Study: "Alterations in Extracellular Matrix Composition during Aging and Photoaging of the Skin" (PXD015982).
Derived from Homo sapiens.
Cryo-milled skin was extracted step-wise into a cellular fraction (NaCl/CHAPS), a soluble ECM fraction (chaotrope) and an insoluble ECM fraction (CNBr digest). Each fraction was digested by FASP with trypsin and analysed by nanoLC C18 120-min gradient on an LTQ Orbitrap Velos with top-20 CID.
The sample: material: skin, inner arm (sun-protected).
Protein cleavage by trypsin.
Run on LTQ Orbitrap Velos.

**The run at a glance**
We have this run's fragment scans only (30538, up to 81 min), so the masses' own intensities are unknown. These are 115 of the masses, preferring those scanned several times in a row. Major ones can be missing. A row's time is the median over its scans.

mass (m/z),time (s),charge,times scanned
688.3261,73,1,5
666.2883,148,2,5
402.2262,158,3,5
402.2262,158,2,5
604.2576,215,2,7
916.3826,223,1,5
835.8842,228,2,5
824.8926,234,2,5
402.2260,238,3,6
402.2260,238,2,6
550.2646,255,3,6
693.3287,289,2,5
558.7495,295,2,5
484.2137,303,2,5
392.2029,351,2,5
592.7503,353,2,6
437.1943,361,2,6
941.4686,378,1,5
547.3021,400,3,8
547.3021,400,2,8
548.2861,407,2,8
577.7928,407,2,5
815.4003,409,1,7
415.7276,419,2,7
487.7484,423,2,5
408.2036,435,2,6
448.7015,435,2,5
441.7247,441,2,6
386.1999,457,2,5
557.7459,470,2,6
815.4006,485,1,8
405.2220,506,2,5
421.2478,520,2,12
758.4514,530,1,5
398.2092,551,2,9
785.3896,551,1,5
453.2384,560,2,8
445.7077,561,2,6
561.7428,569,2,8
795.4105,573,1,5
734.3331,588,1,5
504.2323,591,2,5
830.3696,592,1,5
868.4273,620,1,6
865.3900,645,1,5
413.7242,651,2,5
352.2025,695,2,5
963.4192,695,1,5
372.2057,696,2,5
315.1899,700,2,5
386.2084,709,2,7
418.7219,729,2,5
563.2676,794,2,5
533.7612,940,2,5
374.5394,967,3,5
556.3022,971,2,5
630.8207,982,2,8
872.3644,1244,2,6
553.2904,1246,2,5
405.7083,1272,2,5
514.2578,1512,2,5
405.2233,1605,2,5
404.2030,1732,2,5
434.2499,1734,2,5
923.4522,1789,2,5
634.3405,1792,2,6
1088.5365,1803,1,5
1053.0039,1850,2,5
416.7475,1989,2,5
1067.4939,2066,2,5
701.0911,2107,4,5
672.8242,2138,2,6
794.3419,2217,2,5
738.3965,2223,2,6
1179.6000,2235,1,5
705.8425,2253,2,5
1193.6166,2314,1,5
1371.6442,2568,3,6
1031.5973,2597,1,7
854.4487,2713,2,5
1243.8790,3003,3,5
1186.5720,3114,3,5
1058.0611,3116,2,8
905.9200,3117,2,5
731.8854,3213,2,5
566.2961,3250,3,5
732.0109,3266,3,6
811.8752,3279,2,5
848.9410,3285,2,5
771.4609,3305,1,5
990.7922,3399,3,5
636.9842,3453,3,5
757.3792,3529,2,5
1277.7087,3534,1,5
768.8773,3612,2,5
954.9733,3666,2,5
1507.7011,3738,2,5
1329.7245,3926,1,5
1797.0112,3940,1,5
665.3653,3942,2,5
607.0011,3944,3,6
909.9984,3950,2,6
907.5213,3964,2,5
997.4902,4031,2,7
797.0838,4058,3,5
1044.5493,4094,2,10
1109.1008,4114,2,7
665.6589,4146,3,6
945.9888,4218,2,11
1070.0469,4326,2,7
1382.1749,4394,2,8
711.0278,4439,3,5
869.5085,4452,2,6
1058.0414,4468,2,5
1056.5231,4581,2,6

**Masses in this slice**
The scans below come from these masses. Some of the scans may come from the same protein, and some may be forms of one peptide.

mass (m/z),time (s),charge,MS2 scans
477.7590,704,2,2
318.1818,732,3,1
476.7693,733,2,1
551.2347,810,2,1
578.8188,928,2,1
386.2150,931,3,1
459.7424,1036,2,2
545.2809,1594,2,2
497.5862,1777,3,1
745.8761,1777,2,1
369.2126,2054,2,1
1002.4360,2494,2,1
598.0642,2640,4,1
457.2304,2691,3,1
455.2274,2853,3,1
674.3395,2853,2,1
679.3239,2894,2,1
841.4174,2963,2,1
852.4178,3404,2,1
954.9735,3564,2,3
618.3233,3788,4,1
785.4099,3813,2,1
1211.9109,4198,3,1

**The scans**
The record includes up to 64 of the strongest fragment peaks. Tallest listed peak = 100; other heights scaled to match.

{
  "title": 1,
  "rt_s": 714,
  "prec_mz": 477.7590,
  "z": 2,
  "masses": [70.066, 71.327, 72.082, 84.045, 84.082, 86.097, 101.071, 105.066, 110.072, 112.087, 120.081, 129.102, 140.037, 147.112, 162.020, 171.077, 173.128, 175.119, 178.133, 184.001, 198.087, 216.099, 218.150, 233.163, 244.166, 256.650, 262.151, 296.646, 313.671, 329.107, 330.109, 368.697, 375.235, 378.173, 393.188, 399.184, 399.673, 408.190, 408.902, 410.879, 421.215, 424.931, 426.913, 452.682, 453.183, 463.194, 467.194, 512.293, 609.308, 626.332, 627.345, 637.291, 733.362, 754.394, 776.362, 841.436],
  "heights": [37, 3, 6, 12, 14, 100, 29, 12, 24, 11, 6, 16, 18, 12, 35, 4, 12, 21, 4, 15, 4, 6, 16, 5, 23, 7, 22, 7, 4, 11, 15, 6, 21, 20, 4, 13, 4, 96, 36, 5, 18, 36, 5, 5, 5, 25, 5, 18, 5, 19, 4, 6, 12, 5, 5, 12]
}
Plausible peptides:
1. LSQNHISR (very strong)
Annotated peaks:
y1 175.12
y2 262.15
y3 375.24
y4 512.29
y4^2 256.65
y5 626.33
y5^2 313.67
y6 754.39
y7^2 421.22
y5-NH3 609.31
y6-H2O^2 368.70
a2 173.13
immonium Q-NH3 84.05
immonium L/I 86.10
immonium Q 101.07
immonium H 110.07
immonium R-NH3 112.09

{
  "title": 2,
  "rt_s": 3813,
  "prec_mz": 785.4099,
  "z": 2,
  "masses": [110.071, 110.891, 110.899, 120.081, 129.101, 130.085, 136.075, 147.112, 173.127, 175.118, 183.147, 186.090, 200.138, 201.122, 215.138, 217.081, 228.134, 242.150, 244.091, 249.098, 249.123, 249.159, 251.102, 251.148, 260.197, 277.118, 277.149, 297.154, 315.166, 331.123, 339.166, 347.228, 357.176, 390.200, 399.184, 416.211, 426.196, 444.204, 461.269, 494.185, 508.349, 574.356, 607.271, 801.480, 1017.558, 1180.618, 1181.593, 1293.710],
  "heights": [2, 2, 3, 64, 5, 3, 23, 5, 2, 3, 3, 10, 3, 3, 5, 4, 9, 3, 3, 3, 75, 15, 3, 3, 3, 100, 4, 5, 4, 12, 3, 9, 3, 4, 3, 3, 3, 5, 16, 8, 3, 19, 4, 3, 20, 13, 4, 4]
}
Plausible peptides:
1. FEIYSENILNSLK (very strong)
Annotated peaks:
y1 147.11
y2 260.20
y3 347.23
y4 461.27
y5 574.36
y7 801.48
y9 1017.56
y10 1180.62
y11 1293.71
b2 277.12
b3 390.20
y1-H2O 129.10
y1-NH3 130.09
a2 249.12
SL-CO internal 173.13
NI-CO internal 200.14
SL internal 201.12
SE internal 217.08
NI internal 228.13
EN internal 244.09
YS internal 251.10
LNS-H2O internal 297.15
LNS internal 315.17
SEN internal 331.12
ENI-H2O internal 339.17
ENI internal 357.18
YSEN internal 494.19
immonium F 120.08
immonium Y 136.08

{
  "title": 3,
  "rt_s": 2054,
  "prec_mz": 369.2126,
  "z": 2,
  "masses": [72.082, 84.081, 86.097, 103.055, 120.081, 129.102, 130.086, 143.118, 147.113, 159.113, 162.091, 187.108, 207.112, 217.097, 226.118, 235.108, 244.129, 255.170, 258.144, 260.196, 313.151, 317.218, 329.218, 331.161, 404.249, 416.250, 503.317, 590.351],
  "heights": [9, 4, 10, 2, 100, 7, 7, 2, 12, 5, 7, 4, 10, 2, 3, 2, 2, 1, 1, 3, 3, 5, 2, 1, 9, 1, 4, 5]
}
Plausible peptides:
1. FSVSGLK (very strong)
Annotated peaks:
y1 147.11
y2 260.20
y3 317.22
y4 404.25
y5 503.32
y6 590.35
b2 235.11
y1-H2O 129.10
y1-NH3 130.09
b2-H2O 217.10
a2 207.11
SV-CO internal 159.11
SV internal 187.11
VSG-H2O internal 226.12
VSG internal 244.13
SGL internal 258.14
SVSG internal 331.16
immonium V 72.08
immonium K-NH3 84.08
immonium L/I 86.10
immonium F 120.08

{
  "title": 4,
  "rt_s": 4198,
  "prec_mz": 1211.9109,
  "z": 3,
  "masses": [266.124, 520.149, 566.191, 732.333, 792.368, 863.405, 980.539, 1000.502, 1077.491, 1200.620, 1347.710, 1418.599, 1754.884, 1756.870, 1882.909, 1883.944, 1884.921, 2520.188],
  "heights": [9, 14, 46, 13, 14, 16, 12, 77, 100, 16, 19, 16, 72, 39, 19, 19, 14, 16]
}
Plausible peptides:
1. M[Oxidation]GYTD[Dehydrated]ILAVDPDEPVHGAPFYFSLPNTSPEISR (very weak)
2. M[Oxidation]GYT[Dehydrated]DILAVDPDEPVHGAPFYFSLPNTSPEISR (very weak)
Annotated peaks for the first candidate:
y9 1000.50
y11 1200.62
y12 1347.71
y15 1754.88
y17 1882.91
b5 566.19
b7 792.37
b8 863.41
b10 1077.49
b13 1418.60
HGA internal 266.12

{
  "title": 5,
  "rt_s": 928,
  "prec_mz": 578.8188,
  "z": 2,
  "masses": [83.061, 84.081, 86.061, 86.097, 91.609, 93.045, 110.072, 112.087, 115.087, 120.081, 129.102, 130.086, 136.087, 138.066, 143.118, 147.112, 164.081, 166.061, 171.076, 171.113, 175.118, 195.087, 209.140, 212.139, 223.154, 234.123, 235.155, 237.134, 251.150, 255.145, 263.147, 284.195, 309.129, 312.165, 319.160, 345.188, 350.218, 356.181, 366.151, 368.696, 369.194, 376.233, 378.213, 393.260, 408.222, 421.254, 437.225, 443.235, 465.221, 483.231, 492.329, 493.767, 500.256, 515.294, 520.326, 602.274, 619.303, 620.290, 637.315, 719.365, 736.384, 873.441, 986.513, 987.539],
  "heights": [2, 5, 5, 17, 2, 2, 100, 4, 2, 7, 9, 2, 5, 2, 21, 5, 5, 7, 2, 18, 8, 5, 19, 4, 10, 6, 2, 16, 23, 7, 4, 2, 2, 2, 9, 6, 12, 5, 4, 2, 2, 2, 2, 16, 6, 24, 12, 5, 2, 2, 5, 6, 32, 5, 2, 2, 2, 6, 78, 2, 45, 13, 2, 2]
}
Plausible peptides:
1. AVLHVHGGGGPR (very strong)
Annotated peaks:
y1 175.12
y5 443.24
y6 500.26
y7 637.32
y7^2 319.16
y8 736.38
y8^2 368.70
y9 873.44
y9^2 437.23
y10^2 493.77
b2 171.11
b3 284.20
b4 421.25
b5 520.33
y2-NH3 255.15
y3-NH3 312.17
y6-NH3 483.23
y7-NH3 620.29
a2 143.12
a4 393.26
a5 492.33
HG internal 195.09
HV-CO internal 209.14
LH-CO internal 223.15
HV internal 237.13
LH internal 251.15
HGGG internal 309.13
VLH internal 350.22
immonium L/I 86.10
immonium H 110.07
immonium R-NH3 112.09

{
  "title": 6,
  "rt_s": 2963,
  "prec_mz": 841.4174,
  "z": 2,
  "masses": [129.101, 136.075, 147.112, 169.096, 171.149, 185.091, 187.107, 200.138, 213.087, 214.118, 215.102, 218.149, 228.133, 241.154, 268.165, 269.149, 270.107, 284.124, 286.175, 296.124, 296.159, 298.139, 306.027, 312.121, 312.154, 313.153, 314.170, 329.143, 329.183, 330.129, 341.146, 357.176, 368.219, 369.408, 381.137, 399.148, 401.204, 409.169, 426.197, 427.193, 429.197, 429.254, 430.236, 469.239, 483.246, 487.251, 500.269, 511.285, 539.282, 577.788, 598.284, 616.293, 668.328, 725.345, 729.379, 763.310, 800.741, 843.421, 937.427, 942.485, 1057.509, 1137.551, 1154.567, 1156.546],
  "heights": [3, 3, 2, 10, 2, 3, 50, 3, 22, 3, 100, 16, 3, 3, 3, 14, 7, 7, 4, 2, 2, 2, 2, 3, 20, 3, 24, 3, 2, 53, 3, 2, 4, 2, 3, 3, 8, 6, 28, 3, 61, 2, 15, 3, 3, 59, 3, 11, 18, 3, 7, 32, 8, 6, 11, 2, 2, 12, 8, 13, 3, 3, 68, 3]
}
Plausible peptides:
1. VDVDVPDVNIEGPDAK (very strong)
Annotated peaks:
y1 147.11
y2 218.15
y5 487.25
y6 616.29
y7 729.38
y8 843.42
y9 942.49
y10 1057.51
y11 1154.57
y11^2 577.79
b2 215.10
b3 314.17
b4 429.20
y1-H2O 129.10
y2-H2O 200.14
y5-H2O 469.24
y6-H2O 598.28
y11-NH3 1137.55
b3-H2O 296.16
a2 187.11
a3 286.18
a4 401.20
PD-CO internal 185.09
PD internal 213.09
VN internal 214.12
NI internal 228.13
GPD internal 270.11
EGP internal 284.12
DVP internal 312.15
DVN internal 329.14
DVD internal 330.13
GPDA internal 341.15
NIE internal 357.18
EGPD internal 399.15
PDVN internal 426.20
PDVNI internal 539.28
PDVNIE internal 668.33

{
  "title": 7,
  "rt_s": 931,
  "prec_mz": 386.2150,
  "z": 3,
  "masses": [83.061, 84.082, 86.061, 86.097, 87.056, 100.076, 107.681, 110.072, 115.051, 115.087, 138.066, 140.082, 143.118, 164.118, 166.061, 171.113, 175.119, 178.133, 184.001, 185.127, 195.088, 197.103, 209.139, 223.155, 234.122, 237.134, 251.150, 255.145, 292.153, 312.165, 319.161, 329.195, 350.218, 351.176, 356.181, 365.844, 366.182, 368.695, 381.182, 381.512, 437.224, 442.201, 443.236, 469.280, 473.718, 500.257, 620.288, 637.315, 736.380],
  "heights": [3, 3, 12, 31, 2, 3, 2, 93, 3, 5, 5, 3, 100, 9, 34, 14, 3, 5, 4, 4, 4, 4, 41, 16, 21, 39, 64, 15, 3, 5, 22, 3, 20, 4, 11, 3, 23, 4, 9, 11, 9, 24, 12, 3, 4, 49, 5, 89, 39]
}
Same neutral mass as scan 5, in a different charge state and at about the same time. Shared peaks include that scan's y1, y5, y6, y7, y7^2, y8, y8^2 and y9^2.
Plausible peptides:
1. AVLHVHGGGGPR (very strong)
Annotated peaks:
y1 175.12
y3 329.20
y5 443.24
y6 500.26
y7 637.32
y7^2 319.16
y8 736.38
y8^2 368.70
y9^2 437.22
b2 171.11
y2-NH3 255.15
y3-NH3 312.17
y7-NH3 620.29
a2 143.12
GG-CO internal 87.06
GG internal 115.05
HG internal 195.09
HV-CO internal 209.14
LH-CO internal 223.16
HV internal 237.13
LH internal 251.15
VLH internal 350.22
VHGG internal 351.18
immonium L/I 86.10
immonium H 110.07

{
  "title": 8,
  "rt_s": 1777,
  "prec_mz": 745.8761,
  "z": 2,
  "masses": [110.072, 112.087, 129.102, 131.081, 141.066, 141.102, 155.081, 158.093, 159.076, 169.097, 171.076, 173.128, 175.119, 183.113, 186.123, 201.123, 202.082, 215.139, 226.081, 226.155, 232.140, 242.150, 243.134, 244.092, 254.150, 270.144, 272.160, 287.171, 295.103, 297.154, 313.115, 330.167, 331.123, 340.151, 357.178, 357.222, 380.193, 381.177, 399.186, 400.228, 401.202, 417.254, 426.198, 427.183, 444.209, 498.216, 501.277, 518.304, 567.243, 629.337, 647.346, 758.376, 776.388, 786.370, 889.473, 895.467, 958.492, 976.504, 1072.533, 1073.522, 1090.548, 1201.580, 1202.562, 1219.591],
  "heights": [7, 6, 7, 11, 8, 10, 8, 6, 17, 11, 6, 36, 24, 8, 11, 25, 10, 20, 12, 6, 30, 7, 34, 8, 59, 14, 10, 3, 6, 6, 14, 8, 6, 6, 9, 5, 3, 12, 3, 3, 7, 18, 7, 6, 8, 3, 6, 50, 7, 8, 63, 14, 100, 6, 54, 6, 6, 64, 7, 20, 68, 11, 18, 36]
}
Plausible peptides:
1. ASLENSLEETK[Carbamidomethyl]GR (strong)
Annotated peaks:
y1 175.12
y2 232.14
y3 417.25
y4 518.30
y5 647.35
y6 776.39
y7 889.47
y8 976.50
y9 1090.55
y10 1219.59
b2 159.08
b3 272.16
b4 401.20
y1-NH3 158.09
y3-NH3 400.23
y4-NH3 501.28
y5-H2O 629.34
y6-H2O 758.38
y8-H2O 958.49
y9-H2O 1072.53
y9-NH3 1073.52
y10-H2O 1201.58
y10-NH3 1202.56
b2-H2O 141.07
b3-H2O 254.15
b5-NH3 498.22
a2 131.08
SL-CO internal 173.13
SL-H2O internal 183.11
SL internal 201.12
NS internal 202.08
LE-CO internal 215.14
EN-H2O internal 226.08
LE internal 243.13
EN internal 244.09
TK[Carbamidomethyl] internal 287.17
ENS-H2O internal 313.12
SLE internal 330.17
ENS internal 331.12
LEN internal 357.18
SLEN internal 444.21
immonium R-NH3 112.09

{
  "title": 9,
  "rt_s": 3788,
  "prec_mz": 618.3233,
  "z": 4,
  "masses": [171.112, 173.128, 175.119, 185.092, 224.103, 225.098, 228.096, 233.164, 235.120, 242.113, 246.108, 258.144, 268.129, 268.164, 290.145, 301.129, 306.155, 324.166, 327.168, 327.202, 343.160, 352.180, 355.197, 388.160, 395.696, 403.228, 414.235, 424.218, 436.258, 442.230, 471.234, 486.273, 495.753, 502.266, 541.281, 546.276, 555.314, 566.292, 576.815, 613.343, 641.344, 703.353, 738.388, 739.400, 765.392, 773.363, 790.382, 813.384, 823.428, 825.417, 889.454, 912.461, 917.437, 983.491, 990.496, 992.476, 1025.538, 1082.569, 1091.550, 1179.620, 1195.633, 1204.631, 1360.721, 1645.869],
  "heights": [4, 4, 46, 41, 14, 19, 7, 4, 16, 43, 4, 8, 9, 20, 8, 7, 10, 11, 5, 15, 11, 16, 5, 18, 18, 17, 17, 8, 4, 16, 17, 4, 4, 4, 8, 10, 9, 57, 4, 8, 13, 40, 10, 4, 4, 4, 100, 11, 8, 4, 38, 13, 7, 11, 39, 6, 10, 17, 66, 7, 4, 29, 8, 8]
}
Plausible peptides:
1. SPGLFSVHPSTGVITTVSHYLDR (very strong)
Annotated peaks:
y1 175.12
y2 290.15
y3 403.23
y4 566.29
y5 703.35
y5^2 352.18
y5^3 235.12
y6 790.38
y6^2 395.70
y7 889.45
y8 990.50
y8^2 495.75
y9 1091.55
y9^2 546.28
y10 1204.63
y12 1360.72
y15 1645.87
y15^2 823.43
b2 185.09
b3 242.11
b4 355.20
b5 502.27
b8 825.42
y6-NH3 773.36
b3-H2O 224.10
a4 327.20
GL internal 171.11
SH internal 225.10
STG-H2O internal 228.10
STG internal 246.11
TGV internal 258.14
PGL internal 268.16
HY internal 301.13
SVH-H2O internal 306.16
SVH internal 324.17
PSTG internal 343.16
SHY internal 388.16
PSTGV internal 442.23
FSVH internal 471.23
PSTGVI internal 555.31

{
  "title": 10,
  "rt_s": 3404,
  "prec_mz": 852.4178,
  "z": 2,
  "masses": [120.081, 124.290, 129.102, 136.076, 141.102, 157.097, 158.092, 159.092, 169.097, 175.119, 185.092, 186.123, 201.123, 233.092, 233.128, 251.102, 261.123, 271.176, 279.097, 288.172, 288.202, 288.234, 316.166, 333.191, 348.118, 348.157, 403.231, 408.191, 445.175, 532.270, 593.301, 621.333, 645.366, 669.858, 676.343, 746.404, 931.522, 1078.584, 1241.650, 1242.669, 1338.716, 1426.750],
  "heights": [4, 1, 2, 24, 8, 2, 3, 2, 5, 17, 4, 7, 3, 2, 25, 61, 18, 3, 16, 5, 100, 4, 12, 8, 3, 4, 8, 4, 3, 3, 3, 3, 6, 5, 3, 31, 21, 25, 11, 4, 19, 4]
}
Plausible peptides:
1. DYSPYFK[Carbamidomethyl]TIEDLR (strong)
Annotated peaks:
y1 175.12
y2 288.20
y3 403.23
y4 532.27
y5 645.37
y6 746.40
y7 931.52
y8 1078.58
y9 1241.65
y9^2 621.33
y10 1338.72
y10^2 669.86
b2 279.10
y1-NH3 158.09
y2-NH3 271.18
b3-H2O 348.12
b4-H2O 445.18
a2 251.10
SP-CO internal 157.10
SP internal 185.09
PY-CO internal 233.13
PY internal 261.12
FK[Carbamidomethyl] internal 333.19
YSP internal 348.16
PYF internal 408.19
immonium F 120.08
immonium Y 136.08

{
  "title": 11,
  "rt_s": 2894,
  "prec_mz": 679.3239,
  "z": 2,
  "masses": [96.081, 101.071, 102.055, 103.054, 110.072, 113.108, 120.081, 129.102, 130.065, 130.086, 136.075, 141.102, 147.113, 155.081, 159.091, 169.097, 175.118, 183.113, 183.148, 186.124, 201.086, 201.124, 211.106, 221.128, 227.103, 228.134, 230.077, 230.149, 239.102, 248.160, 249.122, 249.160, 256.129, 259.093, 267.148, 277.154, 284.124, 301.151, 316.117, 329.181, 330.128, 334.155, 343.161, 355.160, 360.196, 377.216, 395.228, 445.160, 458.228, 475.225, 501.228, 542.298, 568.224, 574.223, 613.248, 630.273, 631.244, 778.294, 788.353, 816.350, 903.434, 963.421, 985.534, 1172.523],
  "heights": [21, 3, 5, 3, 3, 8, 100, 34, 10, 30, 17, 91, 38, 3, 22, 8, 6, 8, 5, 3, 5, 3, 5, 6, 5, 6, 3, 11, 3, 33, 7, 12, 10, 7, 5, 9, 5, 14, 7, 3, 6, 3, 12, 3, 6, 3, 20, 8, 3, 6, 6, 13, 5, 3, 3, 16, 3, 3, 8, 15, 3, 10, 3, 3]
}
Plausible peptides:
1. K[Carbamidomethyl]DAEEWFFTK (moderate)
2. [Carbamidomethyl]-KDAEEWFFTK (very weak)
Annotated peaks for the first candidate:
y1 147.11
y2 248.16
y3 395.23
y4 542.30
y9 1172.52
b2 301.15
b4 501.23
b5 630.27
b6 816.35
b7 963.42
y1-H2O 129.10
y1-NH3 130.09
y2-H2O 230.15
y3-H2O 377.22
b2-NH3 284.12
b3-NH3 355.16
b5-NH3 613.25
a6 788.35
AE internal 201.09
FT-CO internal 221.13
FT internal 249.12
EE internal 259.09
AEE internal 330.13
WF internal 334.16
DAEE internal 445.16
immonium E 102.06
immonium F 120.08
immonium W 159.09

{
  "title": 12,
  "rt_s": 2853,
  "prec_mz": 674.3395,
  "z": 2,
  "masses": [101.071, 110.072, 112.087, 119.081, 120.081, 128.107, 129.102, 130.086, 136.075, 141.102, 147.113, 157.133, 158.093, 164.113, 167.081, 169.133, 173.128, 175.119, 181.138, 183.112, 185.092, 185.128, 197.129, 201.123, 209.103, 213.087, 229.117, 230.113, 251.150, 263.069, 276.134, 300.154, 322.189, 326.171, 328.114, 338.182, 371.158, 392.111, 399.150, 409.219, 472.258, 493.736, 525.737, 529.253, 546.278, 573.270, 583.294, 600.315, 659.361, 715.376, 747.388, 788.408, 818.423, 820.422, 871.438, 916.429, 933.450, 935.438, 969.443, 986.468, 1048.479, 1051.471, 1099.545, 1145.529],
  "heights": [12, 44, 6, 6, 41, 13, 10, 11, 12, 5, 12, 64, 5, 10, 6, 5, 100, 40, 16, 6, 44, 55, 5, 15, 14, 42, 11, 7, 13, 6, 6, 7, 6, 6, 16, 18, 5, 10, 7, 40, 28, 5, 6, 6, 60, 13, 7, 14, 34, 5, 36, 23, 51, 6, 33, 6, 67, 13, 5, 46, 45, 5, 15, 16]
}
Plausible peptides:
1. LALDM[Oxidation]EIHAYR (very strong)
Annotated peaks:
y1 175.12
y2 338.18
y3 409.22
y4 546.28
y5 659.36
y6 788.41
y7 935.44
y8^2 525.74
b2 185.13
y1-NH3 158.09
y4-NH3 529.25
y7-CH4SO 871.44
y8-CH4SO 986.47
y8-CH4SO^2 493.74
y9-CH4SO 1099.55
y9-H2O^2 573.27
a2 157.13
ALD internal 300.15
IHA internal 322.19
DM[Oxidation]E internal 392.11
immonium H 110.07
immonium R-NH3 112.09
immonium Y 136.08

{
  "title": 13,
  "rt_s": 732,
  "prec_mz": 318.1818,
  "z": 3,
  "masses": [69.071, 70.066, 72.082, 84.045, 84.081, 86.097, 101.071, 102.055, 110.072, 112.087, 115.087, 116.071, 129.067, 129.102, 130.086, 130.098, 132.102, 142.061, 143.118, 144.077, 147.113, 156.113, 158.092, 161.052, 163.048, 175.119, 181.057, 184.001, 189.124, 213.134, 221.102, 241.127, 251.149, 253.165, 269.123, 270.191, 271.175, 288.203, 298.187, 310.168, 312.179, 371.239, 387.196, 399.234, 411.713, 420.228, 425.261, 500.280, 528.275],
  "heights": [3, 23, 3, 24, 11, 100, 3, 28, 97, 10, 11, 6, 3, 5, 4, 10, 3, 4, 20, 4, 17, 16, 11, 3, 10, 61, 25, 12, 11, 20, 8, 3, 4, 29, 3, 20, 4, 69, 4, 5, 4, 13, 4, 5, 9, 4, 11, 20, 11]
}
Plausible peptides:
1. LREEHIR (very strong)
Annotated peaks:
y1 175.12
y2 288.20
y3 425.26
y3^2 213.13
y6^2 420.23
b2 270.19
b3 399.23
b4 528.28
y1-NH3 158.09
y2-NH3 271.18
y6-NH3^2 411.71
b2-NH3 253.17
a3 371.24
a4 500.28
p-H2O^3 312.18
HI internal 251.15
immonium E-H2O 84.05
immonium L/I 86.10
immonium E 102.06
immonium H 110.07
immonium R-NH3 112.09

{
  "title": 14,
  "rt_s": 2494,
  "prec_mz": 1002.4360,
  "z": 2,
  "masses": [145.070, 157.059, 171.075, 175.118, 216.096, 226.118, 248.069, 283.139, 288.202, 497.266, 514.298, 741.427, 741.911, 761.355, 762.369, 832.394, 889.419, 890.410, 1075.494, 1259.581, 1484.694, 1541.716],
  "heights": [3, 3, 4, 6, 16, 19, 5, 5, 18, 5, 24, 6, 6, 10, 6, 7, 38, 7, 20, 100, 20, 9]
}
Plausible peptides:
1. SQSC[Carbamidomethyl]GPQPSWGASC[Carbamidomethyl]PELR (very strong)
Annotated peaks:
y1 175.12
y2 288.20
y4 514.30
y6 761.36
y7 832.39
y8 889.42
y9 1075.49
y11 1259.58
y13 1484.69
y14 1541.72
b2 216.10
y4-NH3 497.27
PQ internal 226.12
SC[Carbamidomethyl] internal 248.07
GPQ internal 283.14

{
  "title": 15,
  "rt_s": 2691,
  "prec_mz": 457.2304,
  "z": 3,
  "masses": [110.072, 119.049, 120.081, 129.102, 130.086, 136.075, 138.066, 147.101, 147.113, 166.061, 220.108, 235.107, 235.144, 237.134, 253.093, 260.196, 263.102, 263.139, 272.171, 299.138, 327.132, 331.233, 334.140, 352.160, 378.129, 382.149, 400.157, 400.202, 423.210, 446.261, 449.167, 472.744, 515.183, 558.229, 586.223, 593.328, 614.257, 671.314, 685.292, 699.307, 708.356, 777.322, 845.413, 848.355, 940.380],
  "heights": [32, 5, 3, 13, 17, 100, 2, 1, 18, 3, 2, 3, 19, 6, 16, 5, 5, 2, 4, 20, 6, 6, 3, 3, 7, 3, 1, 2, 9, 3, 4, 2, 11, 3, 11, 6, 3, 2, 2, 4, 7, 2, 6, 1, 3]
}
Plausible peptides:
1. VYYVHDFDALK (very strong)
Annotated peaks:
y1 147.11
y2 260.20
y3 331.23
y4 446.26
y5 593.33
y6 708.36
y7 845.41
y7^2 423.21
y8^2 472.74
b2 263.14
y1-H2O 129.10
y1-NH3 130.09
a2 235.14
DF-CO internal 235.11
VH internal 237.13
HD internal 253.09
DF internal 263.10
YY-CO internal 299.14
YY internal 327.13
FDA internal 334.14
VHD internal 352.16
DFD internal 378.13
DFDA internal 449.17
HDFD internal 515.18
immonium H 110.07
immonium F 120.08
immonium Y 136.08

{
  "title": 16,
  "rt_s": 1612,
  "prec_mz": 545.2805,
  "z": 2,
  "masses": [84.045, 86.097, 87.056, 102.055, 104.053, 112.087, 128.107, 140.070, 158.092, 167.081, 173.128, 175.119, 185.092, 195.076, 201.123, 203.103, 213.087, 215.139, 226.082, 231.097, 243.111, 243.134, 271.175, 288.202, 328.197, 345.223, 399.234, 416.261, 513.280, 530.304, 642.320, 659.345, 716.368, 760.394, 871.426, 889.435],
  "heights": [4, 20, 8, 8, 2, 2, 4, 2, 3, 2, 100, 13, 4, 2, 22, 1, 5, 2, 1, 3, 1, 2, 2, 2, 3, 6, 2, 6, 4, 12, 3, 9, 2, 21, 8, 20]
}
Plausible peptides:
1. SLETENAGLR (very strong)
Annotated peaks:
y1 175.12
y2 288.20
y3 345.22
y4 416.26
y5 530.30
y6 659.35
y7 760.39
y8 889.44
b2 201.12
y1-NH3 158.09
y2-NH3 271.18
y3-NH3 328.20
y4-NH3 399.23
y5-NH3 513.28
y6-NH3 642.32
y8-H2O 871.43
a2 173.13
ET-CO internal 203.10
ET-H2O internal 213.09
LE-CO internal 215.14
ET internal 231.10
NAG internal 243.11
LE internal 243.13
immonium E-H2O 84.05
immonium L/I 86.10
immonium N 87.06
immonium E 102.06
immonium R-NH3 112.09

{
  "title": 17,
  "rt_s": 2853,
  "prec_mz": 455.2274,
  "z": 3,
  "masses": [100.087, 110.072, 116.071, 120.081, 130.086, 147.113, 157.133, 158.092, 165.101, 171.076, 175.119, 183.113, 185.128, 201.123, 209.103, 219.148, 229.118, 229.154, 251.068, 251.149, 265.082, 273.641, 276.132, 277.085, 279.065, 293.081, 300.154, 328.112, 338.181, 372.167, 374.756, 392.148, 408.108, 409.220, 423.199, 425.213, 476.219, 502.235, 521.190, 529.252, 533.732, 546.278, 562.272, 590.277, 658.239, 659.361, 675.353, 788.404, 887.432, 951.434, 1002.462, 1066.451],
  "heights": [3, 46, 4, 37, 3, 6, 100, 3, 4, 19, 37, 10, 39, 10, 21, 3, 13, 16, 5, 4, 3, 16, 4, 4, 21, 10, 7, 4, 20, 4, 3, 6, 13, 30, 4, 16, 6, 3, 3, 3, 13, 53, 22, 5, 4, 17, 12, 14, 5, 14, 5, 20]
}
Relative to scan 12, this peptide measures about 16.00 Da heavier. Shared peaks include that scan's b2, y1, y2, y3, y4, y5 and y6. Moved by the same mass, divided by the ion's charge: scan 12's y7 to 951.43, y8^2 to 533.73.
Plausible peptides:
1. LALDM[Dioxidation]EIHAYR (strong)
Annotated peaks:
y1 175.12
y2 338.18
y3 409.22
y4 546.28
y4^2 273.64
y5 659.36
y6 788.40
y7 951.43
y7^2 476.22
y8 1066.45
y8^2 533.73
y9^2 590.28
b2 185.13
y1-NH3 158.09
y4-NH3 529.25
a2 157.13
LD-CO internal 201.12
HA internal 209.10
LD internal 229.12
DM[Dioxidation]-CO internal 251.07
IH internal 251.15
M[Dioxidation]E-CO internal 265.08
DM[Dioxidation] internal 279.07
M[Dioxidation]E internal 293.08
ALD internal 300.15
HAY internal 372.17
LDM[Dioxidation] internal 392.15
DM[Dioxidation]E internal 408.11
LDM[Dioxidation]E internal 521.19
immonium H 110.07

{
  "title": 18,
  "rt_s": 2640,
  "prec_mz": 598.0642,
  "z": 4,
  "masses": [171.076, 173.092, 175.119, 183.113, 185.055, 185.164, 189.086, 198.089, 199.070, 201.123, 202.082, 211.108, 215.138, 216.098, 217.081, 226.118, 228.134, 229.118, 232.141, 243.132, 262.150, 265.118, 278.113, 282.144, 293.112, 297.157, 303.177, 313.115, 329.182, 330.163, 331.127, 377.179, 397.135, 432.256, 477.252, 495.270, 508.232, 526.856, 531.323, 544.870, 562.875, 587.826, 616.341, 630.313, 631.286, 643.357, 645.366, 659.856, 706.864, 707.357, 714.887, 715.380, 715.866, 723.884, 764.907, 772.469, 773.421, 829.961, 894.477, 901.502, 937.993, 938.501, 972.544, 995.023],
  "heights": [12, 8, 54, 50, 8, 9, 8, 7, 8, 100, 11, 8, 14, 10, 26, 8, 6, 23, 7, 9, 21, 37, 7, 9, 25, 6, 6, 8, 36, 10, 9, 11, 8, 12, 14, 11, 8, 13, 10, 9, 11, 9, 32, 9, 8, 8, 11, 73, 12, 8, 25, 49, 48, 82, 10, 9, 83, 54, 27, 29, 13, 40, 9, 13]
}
Plausible peptides:
1. EVATNSELVQSGK[Carbamidomethyl]SEISELRR (moderate)
Annotated peaks:
y1 175.12
y8^2 495.27
y9^2 587.83
y10^2 616.34
y11^2 659.86
y12^2 723.88
y13^2 773.42
y14^2 829.96
y15^2 894.48
y16^2 937.99
y17^2 995.02
b2 229.12
y5-NH3 643.36
y12-H2O^2 714.89
y12-NH3^2 715.38
y13-NH3^2 764.91
b2-H2O 211.11
b3-H2O 282.14
a2 201.12
AT internal 173.09
SE-CO internal 189.09
TN-H2O internal 198.09
SE-H2O internal 199.07
NS internal 202.08
EL-CO internal 215.14
TN internal 216.10
SE internal 217.08
VQ internal 228.13
EL internal 243.13
NSE-H2O internal 313.12
SEL internal 330.16
NSE internal 331.13

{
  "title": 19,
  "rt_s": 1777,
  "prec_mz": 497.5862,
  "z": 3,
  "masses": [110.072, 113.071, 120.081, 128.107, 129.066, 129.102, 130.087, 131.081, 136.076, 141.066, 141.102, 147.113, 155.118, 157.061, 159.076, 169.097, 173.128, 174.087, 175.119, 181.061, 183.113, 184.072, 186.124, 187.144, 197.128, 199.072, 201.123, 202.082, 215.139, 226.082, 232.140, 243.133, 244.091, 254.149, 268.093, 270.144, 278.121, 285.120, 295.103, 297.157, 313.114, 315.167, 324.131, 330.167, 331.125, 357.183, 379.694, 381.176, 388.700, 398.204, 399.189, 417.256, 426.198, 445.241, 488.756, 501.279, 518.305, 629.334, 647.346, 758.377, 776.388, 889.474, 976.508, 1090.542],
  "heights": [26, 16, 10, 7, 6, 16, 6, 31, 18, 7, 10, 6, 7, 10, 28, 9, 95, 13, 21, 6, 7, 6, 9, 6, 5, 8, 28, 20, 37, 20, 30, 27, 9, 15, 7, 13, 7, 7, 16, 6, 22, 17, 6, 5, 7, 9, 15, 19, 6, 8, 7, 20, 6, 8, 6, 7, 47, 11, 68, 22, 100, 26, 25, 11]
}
Same neutral mass as scan 8, in a different charge state and at about the same time. Recurring here: that scan's y2, y3, y4, y5, y6, y7, y8 and y9.
Plausible peptides:
1. ASLENSLEETK[Carbamidomethyl]GR (strong)
Annotated peaks:
y1 175.12
y2 232.14
y3 417.26
y4 518.31
y5 647.35
y6 776.39
y6^2 388.70
y7 889.47
y7^2 445.24
y8 976.51
y8^2 488.76
y9 1090.54
b2 159.08
y4-NH3 501.28
y5-H2O 629.33
y6-H2O 758.38
y6-H2O^2 379.69
b2-H2O 141.07
b3-H2O 254.15
a2 131.08
SL-CO internal 173.13
NS-CO internal 174.09
SL-H2O internal 183.11
NS-H2O internal 184.07
SL internal 201.12
NS internal 202.08
LE-CO internal 215.14
EN-H2O internal 226.08
LE internal 243.13
EN internal 244.09
NSL-H2O internal 297.16
ENS-H2O internal 313.11
NSL internal 315.17
SLE internal 330.17
ENS internal 331.13

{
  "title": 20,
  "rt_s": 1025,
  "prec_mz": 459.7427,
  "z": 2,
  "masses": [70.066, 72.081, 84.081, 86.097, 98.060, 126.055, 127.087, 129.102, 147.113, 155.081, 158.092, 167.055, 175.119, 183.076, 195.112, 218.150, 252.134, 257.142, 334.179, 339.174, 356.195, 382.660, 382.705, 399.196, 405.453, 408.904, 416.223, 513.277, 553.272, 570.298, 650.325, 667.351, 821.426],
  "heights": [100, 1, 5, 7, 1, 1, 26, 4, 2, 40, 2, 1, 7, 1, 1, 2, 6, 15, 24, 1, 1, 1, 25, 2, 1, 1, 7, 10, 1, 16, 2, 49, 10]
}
Plausible peptides:
1. PGPPGPSGPR (strong)
Annotated peaks:
y1 175.12
y4 416.22
y5 513.28
y5^2 257.14
y6 570.30
y7 667.35
y7^2 334.18
y8^2 382.71
y9 821.43
b2 155.08
b3 252.13
y1-NH3 158.09
y4-NH3 399.20
y6-NH3 553.27
y7-NH3 650.33
a2 127.09
PP internal 195.11
immonium P 70.07

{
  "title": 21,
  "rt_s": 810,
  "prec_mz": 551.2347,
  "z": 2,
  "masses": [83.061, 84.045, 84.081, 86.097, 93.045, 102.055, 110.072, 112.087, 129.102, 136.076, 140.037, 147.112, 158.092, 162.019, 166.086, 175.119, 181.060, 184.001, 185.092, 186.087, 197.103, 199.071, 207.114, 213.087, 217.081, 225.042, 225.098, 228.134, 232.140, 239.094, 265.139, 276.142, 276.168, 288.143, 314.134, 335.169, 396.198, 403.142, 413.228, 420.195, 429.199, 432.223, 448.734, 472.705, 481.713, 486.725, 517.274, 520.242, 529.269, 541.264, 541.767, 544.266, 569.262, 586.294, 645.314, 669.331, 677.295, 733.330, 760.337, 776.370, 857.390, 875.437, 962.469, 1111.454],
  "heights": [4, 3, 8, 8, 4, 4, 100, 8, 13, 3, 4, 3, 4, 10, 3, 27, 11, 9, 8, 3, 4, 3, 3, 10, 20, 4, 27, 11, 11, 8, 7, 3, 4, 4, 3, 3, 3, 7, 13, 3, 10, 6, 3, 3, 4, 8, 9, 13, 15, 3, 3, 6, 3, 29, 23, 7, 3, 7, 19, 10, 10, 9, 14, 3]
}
Plausible peptides:
1. DEPDTMHTR (very strong)
Annotated peaks:
y1 175.12
y2 276.17
y3 413.23
y4 544.27
y5 645.31
y6 760.34
y7 857.39
y7^2 429.20
y1-NH3 158.09
y3-NH3 396.20
y7-H2O^2 420.20
a2 217.08
a3 314.13
PD-CO internal 185.09
PD internal 213.09
immonium E-H2O 84.05
immonium E 102.06
immonium H 110.07
immonium R-NH3 112.09
Probably mixed in: HSVVC[Carbamidomethyl]PASSR, 2+, precursor 550.27. Ions: b2 225.10, y5 517.27, y7 776.37, y8 875.44, y9 962.47

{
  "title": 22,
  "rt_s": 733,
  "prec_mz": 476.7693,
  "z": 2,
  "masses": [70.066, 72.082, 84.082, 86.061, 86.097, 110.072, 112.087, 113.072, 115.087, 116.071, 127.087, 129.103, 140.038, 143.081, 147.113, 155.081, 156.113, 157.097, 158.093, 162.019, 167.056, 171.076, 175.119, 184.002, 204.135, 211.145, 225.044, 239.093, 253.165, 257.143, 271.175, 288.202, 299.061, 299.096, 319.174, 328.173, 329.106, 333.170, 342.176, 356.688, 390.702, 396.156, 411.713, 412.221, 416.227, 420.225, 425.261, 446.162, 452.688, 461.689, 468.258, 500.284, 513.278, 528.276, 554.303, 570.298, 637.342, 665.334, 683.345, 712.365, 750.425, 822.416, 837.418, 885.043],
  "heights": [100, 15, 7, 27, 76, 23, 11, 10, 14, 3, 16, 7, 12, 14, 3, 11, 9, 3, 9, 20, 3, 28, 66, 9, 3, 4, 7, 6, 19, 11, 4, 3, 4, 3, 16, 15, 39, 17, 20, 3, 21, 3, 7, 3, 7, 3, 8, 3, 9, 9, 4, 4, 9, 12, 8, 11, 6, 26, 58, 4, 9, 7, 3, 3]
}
Same neutral mass as scan 13, at another charge and at about the same time. The peaks in common include scan 13's b4, y1, y2, y3 and y6^2.
Plausible peptides:
1. LREEHIR (very strong)
Annotated peaks:
y1 175.12
y2 288.20
y3 425.26
y4 554.30
y5 683.35
y5^2 342.18
y6^2 420.23
b4 528.28
b5 665.33
b5^2 333.17
y1-NH3 158.09
y2-NH3 271.18
y6-NH3 822.42
y6-NH3^2 411.71
b2-NH3 253.17
a4 500.28
a5 637.34
p-NH3^2 468.26
immonium L/I 86.10
immonium H 110.07
immonium R-NH3 112.09

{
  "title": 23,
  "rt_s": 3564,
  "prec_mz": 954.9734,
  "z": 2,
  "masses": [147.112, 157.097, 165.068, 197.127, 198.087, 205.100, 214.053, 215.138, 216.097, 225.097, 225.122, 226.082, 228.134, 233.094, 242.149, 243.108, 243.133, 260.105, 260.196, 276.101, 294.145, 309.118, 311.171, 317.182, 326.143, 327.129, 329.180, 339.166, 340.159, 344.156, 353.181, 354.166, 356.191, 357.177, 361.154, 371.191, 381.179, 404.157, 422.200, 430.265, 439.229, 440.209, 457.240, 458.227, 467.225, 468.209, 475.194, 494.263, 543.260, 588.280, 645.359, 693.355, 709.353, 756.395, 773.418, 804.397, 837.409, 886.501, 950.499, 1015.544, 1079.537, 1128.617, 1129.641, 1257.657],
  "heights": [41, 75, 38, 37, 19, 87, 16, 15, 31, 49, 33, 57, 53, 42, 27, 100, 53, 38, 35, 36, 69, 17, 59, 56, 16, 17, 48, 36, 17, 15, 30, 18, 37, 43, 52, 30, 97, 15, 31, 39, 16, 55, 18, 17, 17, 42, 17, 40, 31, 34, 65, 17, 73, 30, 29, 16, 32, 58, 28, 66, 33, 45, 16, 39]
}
Plausible peptides:
1. TMQNLEIELQSQLSM[Oxidation]K (very strong)
Annotated peaks:
y1 147.11
y2 294.15
y3 381.18
y4 494.26
y6 709.35
y7 837.41
y8 950.50
y9 1079.54
b2 233.09
b3 361.15
b4 475.19
b5 588.28
y3-CH4SO 317.18
y4-CH4SO 430.27
y6-CH4SO 645.36
y7-CH4SO 773.42
y8-CH4SO 886.50
y9-CH4SO 1015.54
y10-CH4SO 1128.62
y11-CH4SO 1257.66
a2 205.10
LQS-H2O internal 311.17
QSQ-H2O internal 326.14
LQS internal 329.18
NLE-H2O internal 339.17
QSQ internal 344.16
ELQ-H2O internal 353.18
QNL internal 356.19
NLE internal 357.18
ELQ internal 371.19
LQSQ internal 457.24

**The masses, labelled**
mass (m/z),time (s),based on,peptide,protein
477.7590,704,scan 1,LSQNHISR,PRELP
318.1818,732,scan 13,LREEHIR,COL6A6 (or a close relative)
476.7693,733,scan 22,LREEHIR,COL6A6 (or a close relative)
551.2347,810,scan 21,DEPDTMHTR,DSC3 (or a close relative)
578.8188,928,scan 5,AVLHVHGGGGPR,HSPG2
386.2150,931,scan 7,AVLHVHGGGGPR,HSPG2
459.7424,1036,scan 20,PGPPGPSGPR,-
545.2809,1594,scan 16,SLETENAGLR,LMNA
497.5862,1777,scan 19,ASLENSLEETK[Carbamidomethyl]GR,KRT14 (or a close relative)
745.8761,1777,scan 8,ASLENSLEETK[Carbamidomethyl]GR,KRT14 (or a close relative)
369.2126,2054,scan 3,FSVSGLK,AHNAK (or a close relative)
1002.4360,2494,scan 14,SQSC[Carbamidomethyl]GPQPSWGASC[Carbamidomethyl]PELR,KPRP (or a close relative)
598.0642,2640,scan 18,EVATNSELVQSGK[Carbamidomethyl]SEISELRR (uncertain),"KRT14 (or a close relative), if the peptide is right"
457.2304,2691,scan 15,VYYVHDFDALK,COL6A6
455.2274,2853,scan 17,LALDM[Dioxidation]EIHAYR,LMNA
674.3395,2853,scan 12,LALDM[Oxidation]EIHAYR,LMNA
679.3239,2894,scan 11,K[Carbamidomethyl]DAEEWFFTK (site uncertain),KRT14 (or a close relative)
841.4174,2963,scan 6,VDVDVPDVNIEGPDAK,AHNAK
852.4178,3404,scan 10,DYSPYFK[Carbamidomethyl]TIEDLR,KRT14 (or a close relative)
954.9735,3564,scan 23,TMQNLEIELQSQLSM[Oxidation]K,KRT14 (or a close relative)
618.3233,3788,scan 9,SPGLFSVHPSTGVITTVSHYLDR,DSC3
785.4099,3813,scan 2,FEIYSENILNSLK,COL6A6
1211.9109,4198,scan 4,M[Oxidation]GYTD[Dehydrated]ILAVDPDEPVHGAPFYFSLPNTSPEISR (only a guess),"DSC3, if the peptide is right"

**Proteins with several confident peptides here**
- Scans 2, 13, 15 and 22: 3 peptides of Collagen alpha-6(VI) chain (COL6A6, A6NMZ7). These scans cover residues 560-566, 590-600 and 1254-1266 of its 2263 residues. 1 of the peptides could also come from a close relative.
- Scans 3 and 6: 2 peptides of Neuroblast differentiation-associated protein AHNAK (AHNAK, Q09666). These scans cover residues 3186-3201 and 3482-3488 of its 5890 residues. 1 of the peptides could also come from a close relative.
- Scans 8, 10, 11, 19 and 23: 4 peptides of Keratin, type I cytoskeletal 14 (KRT14, P02533). These scans cover residues 161-173, 300-309 and 337-365 of its 472 residues. 2 of the peptides could also come from a close relative. Scan 18 may belong here too.
- Scans 9 and 21: 2 peptides of Desmocollin-3 (DSC3, Q14574). These scans cover residues 271-279 and 291-313 of its 896 residues. 1 of the peptides could also come from a close relative. Scan 4 may belong here too.
- Scans 12, 16 and 17: 2 peptides of Prelamin-A/C (LMNA, P02545). These scans cover residues 51-60 and 367-377 of its 664 residues.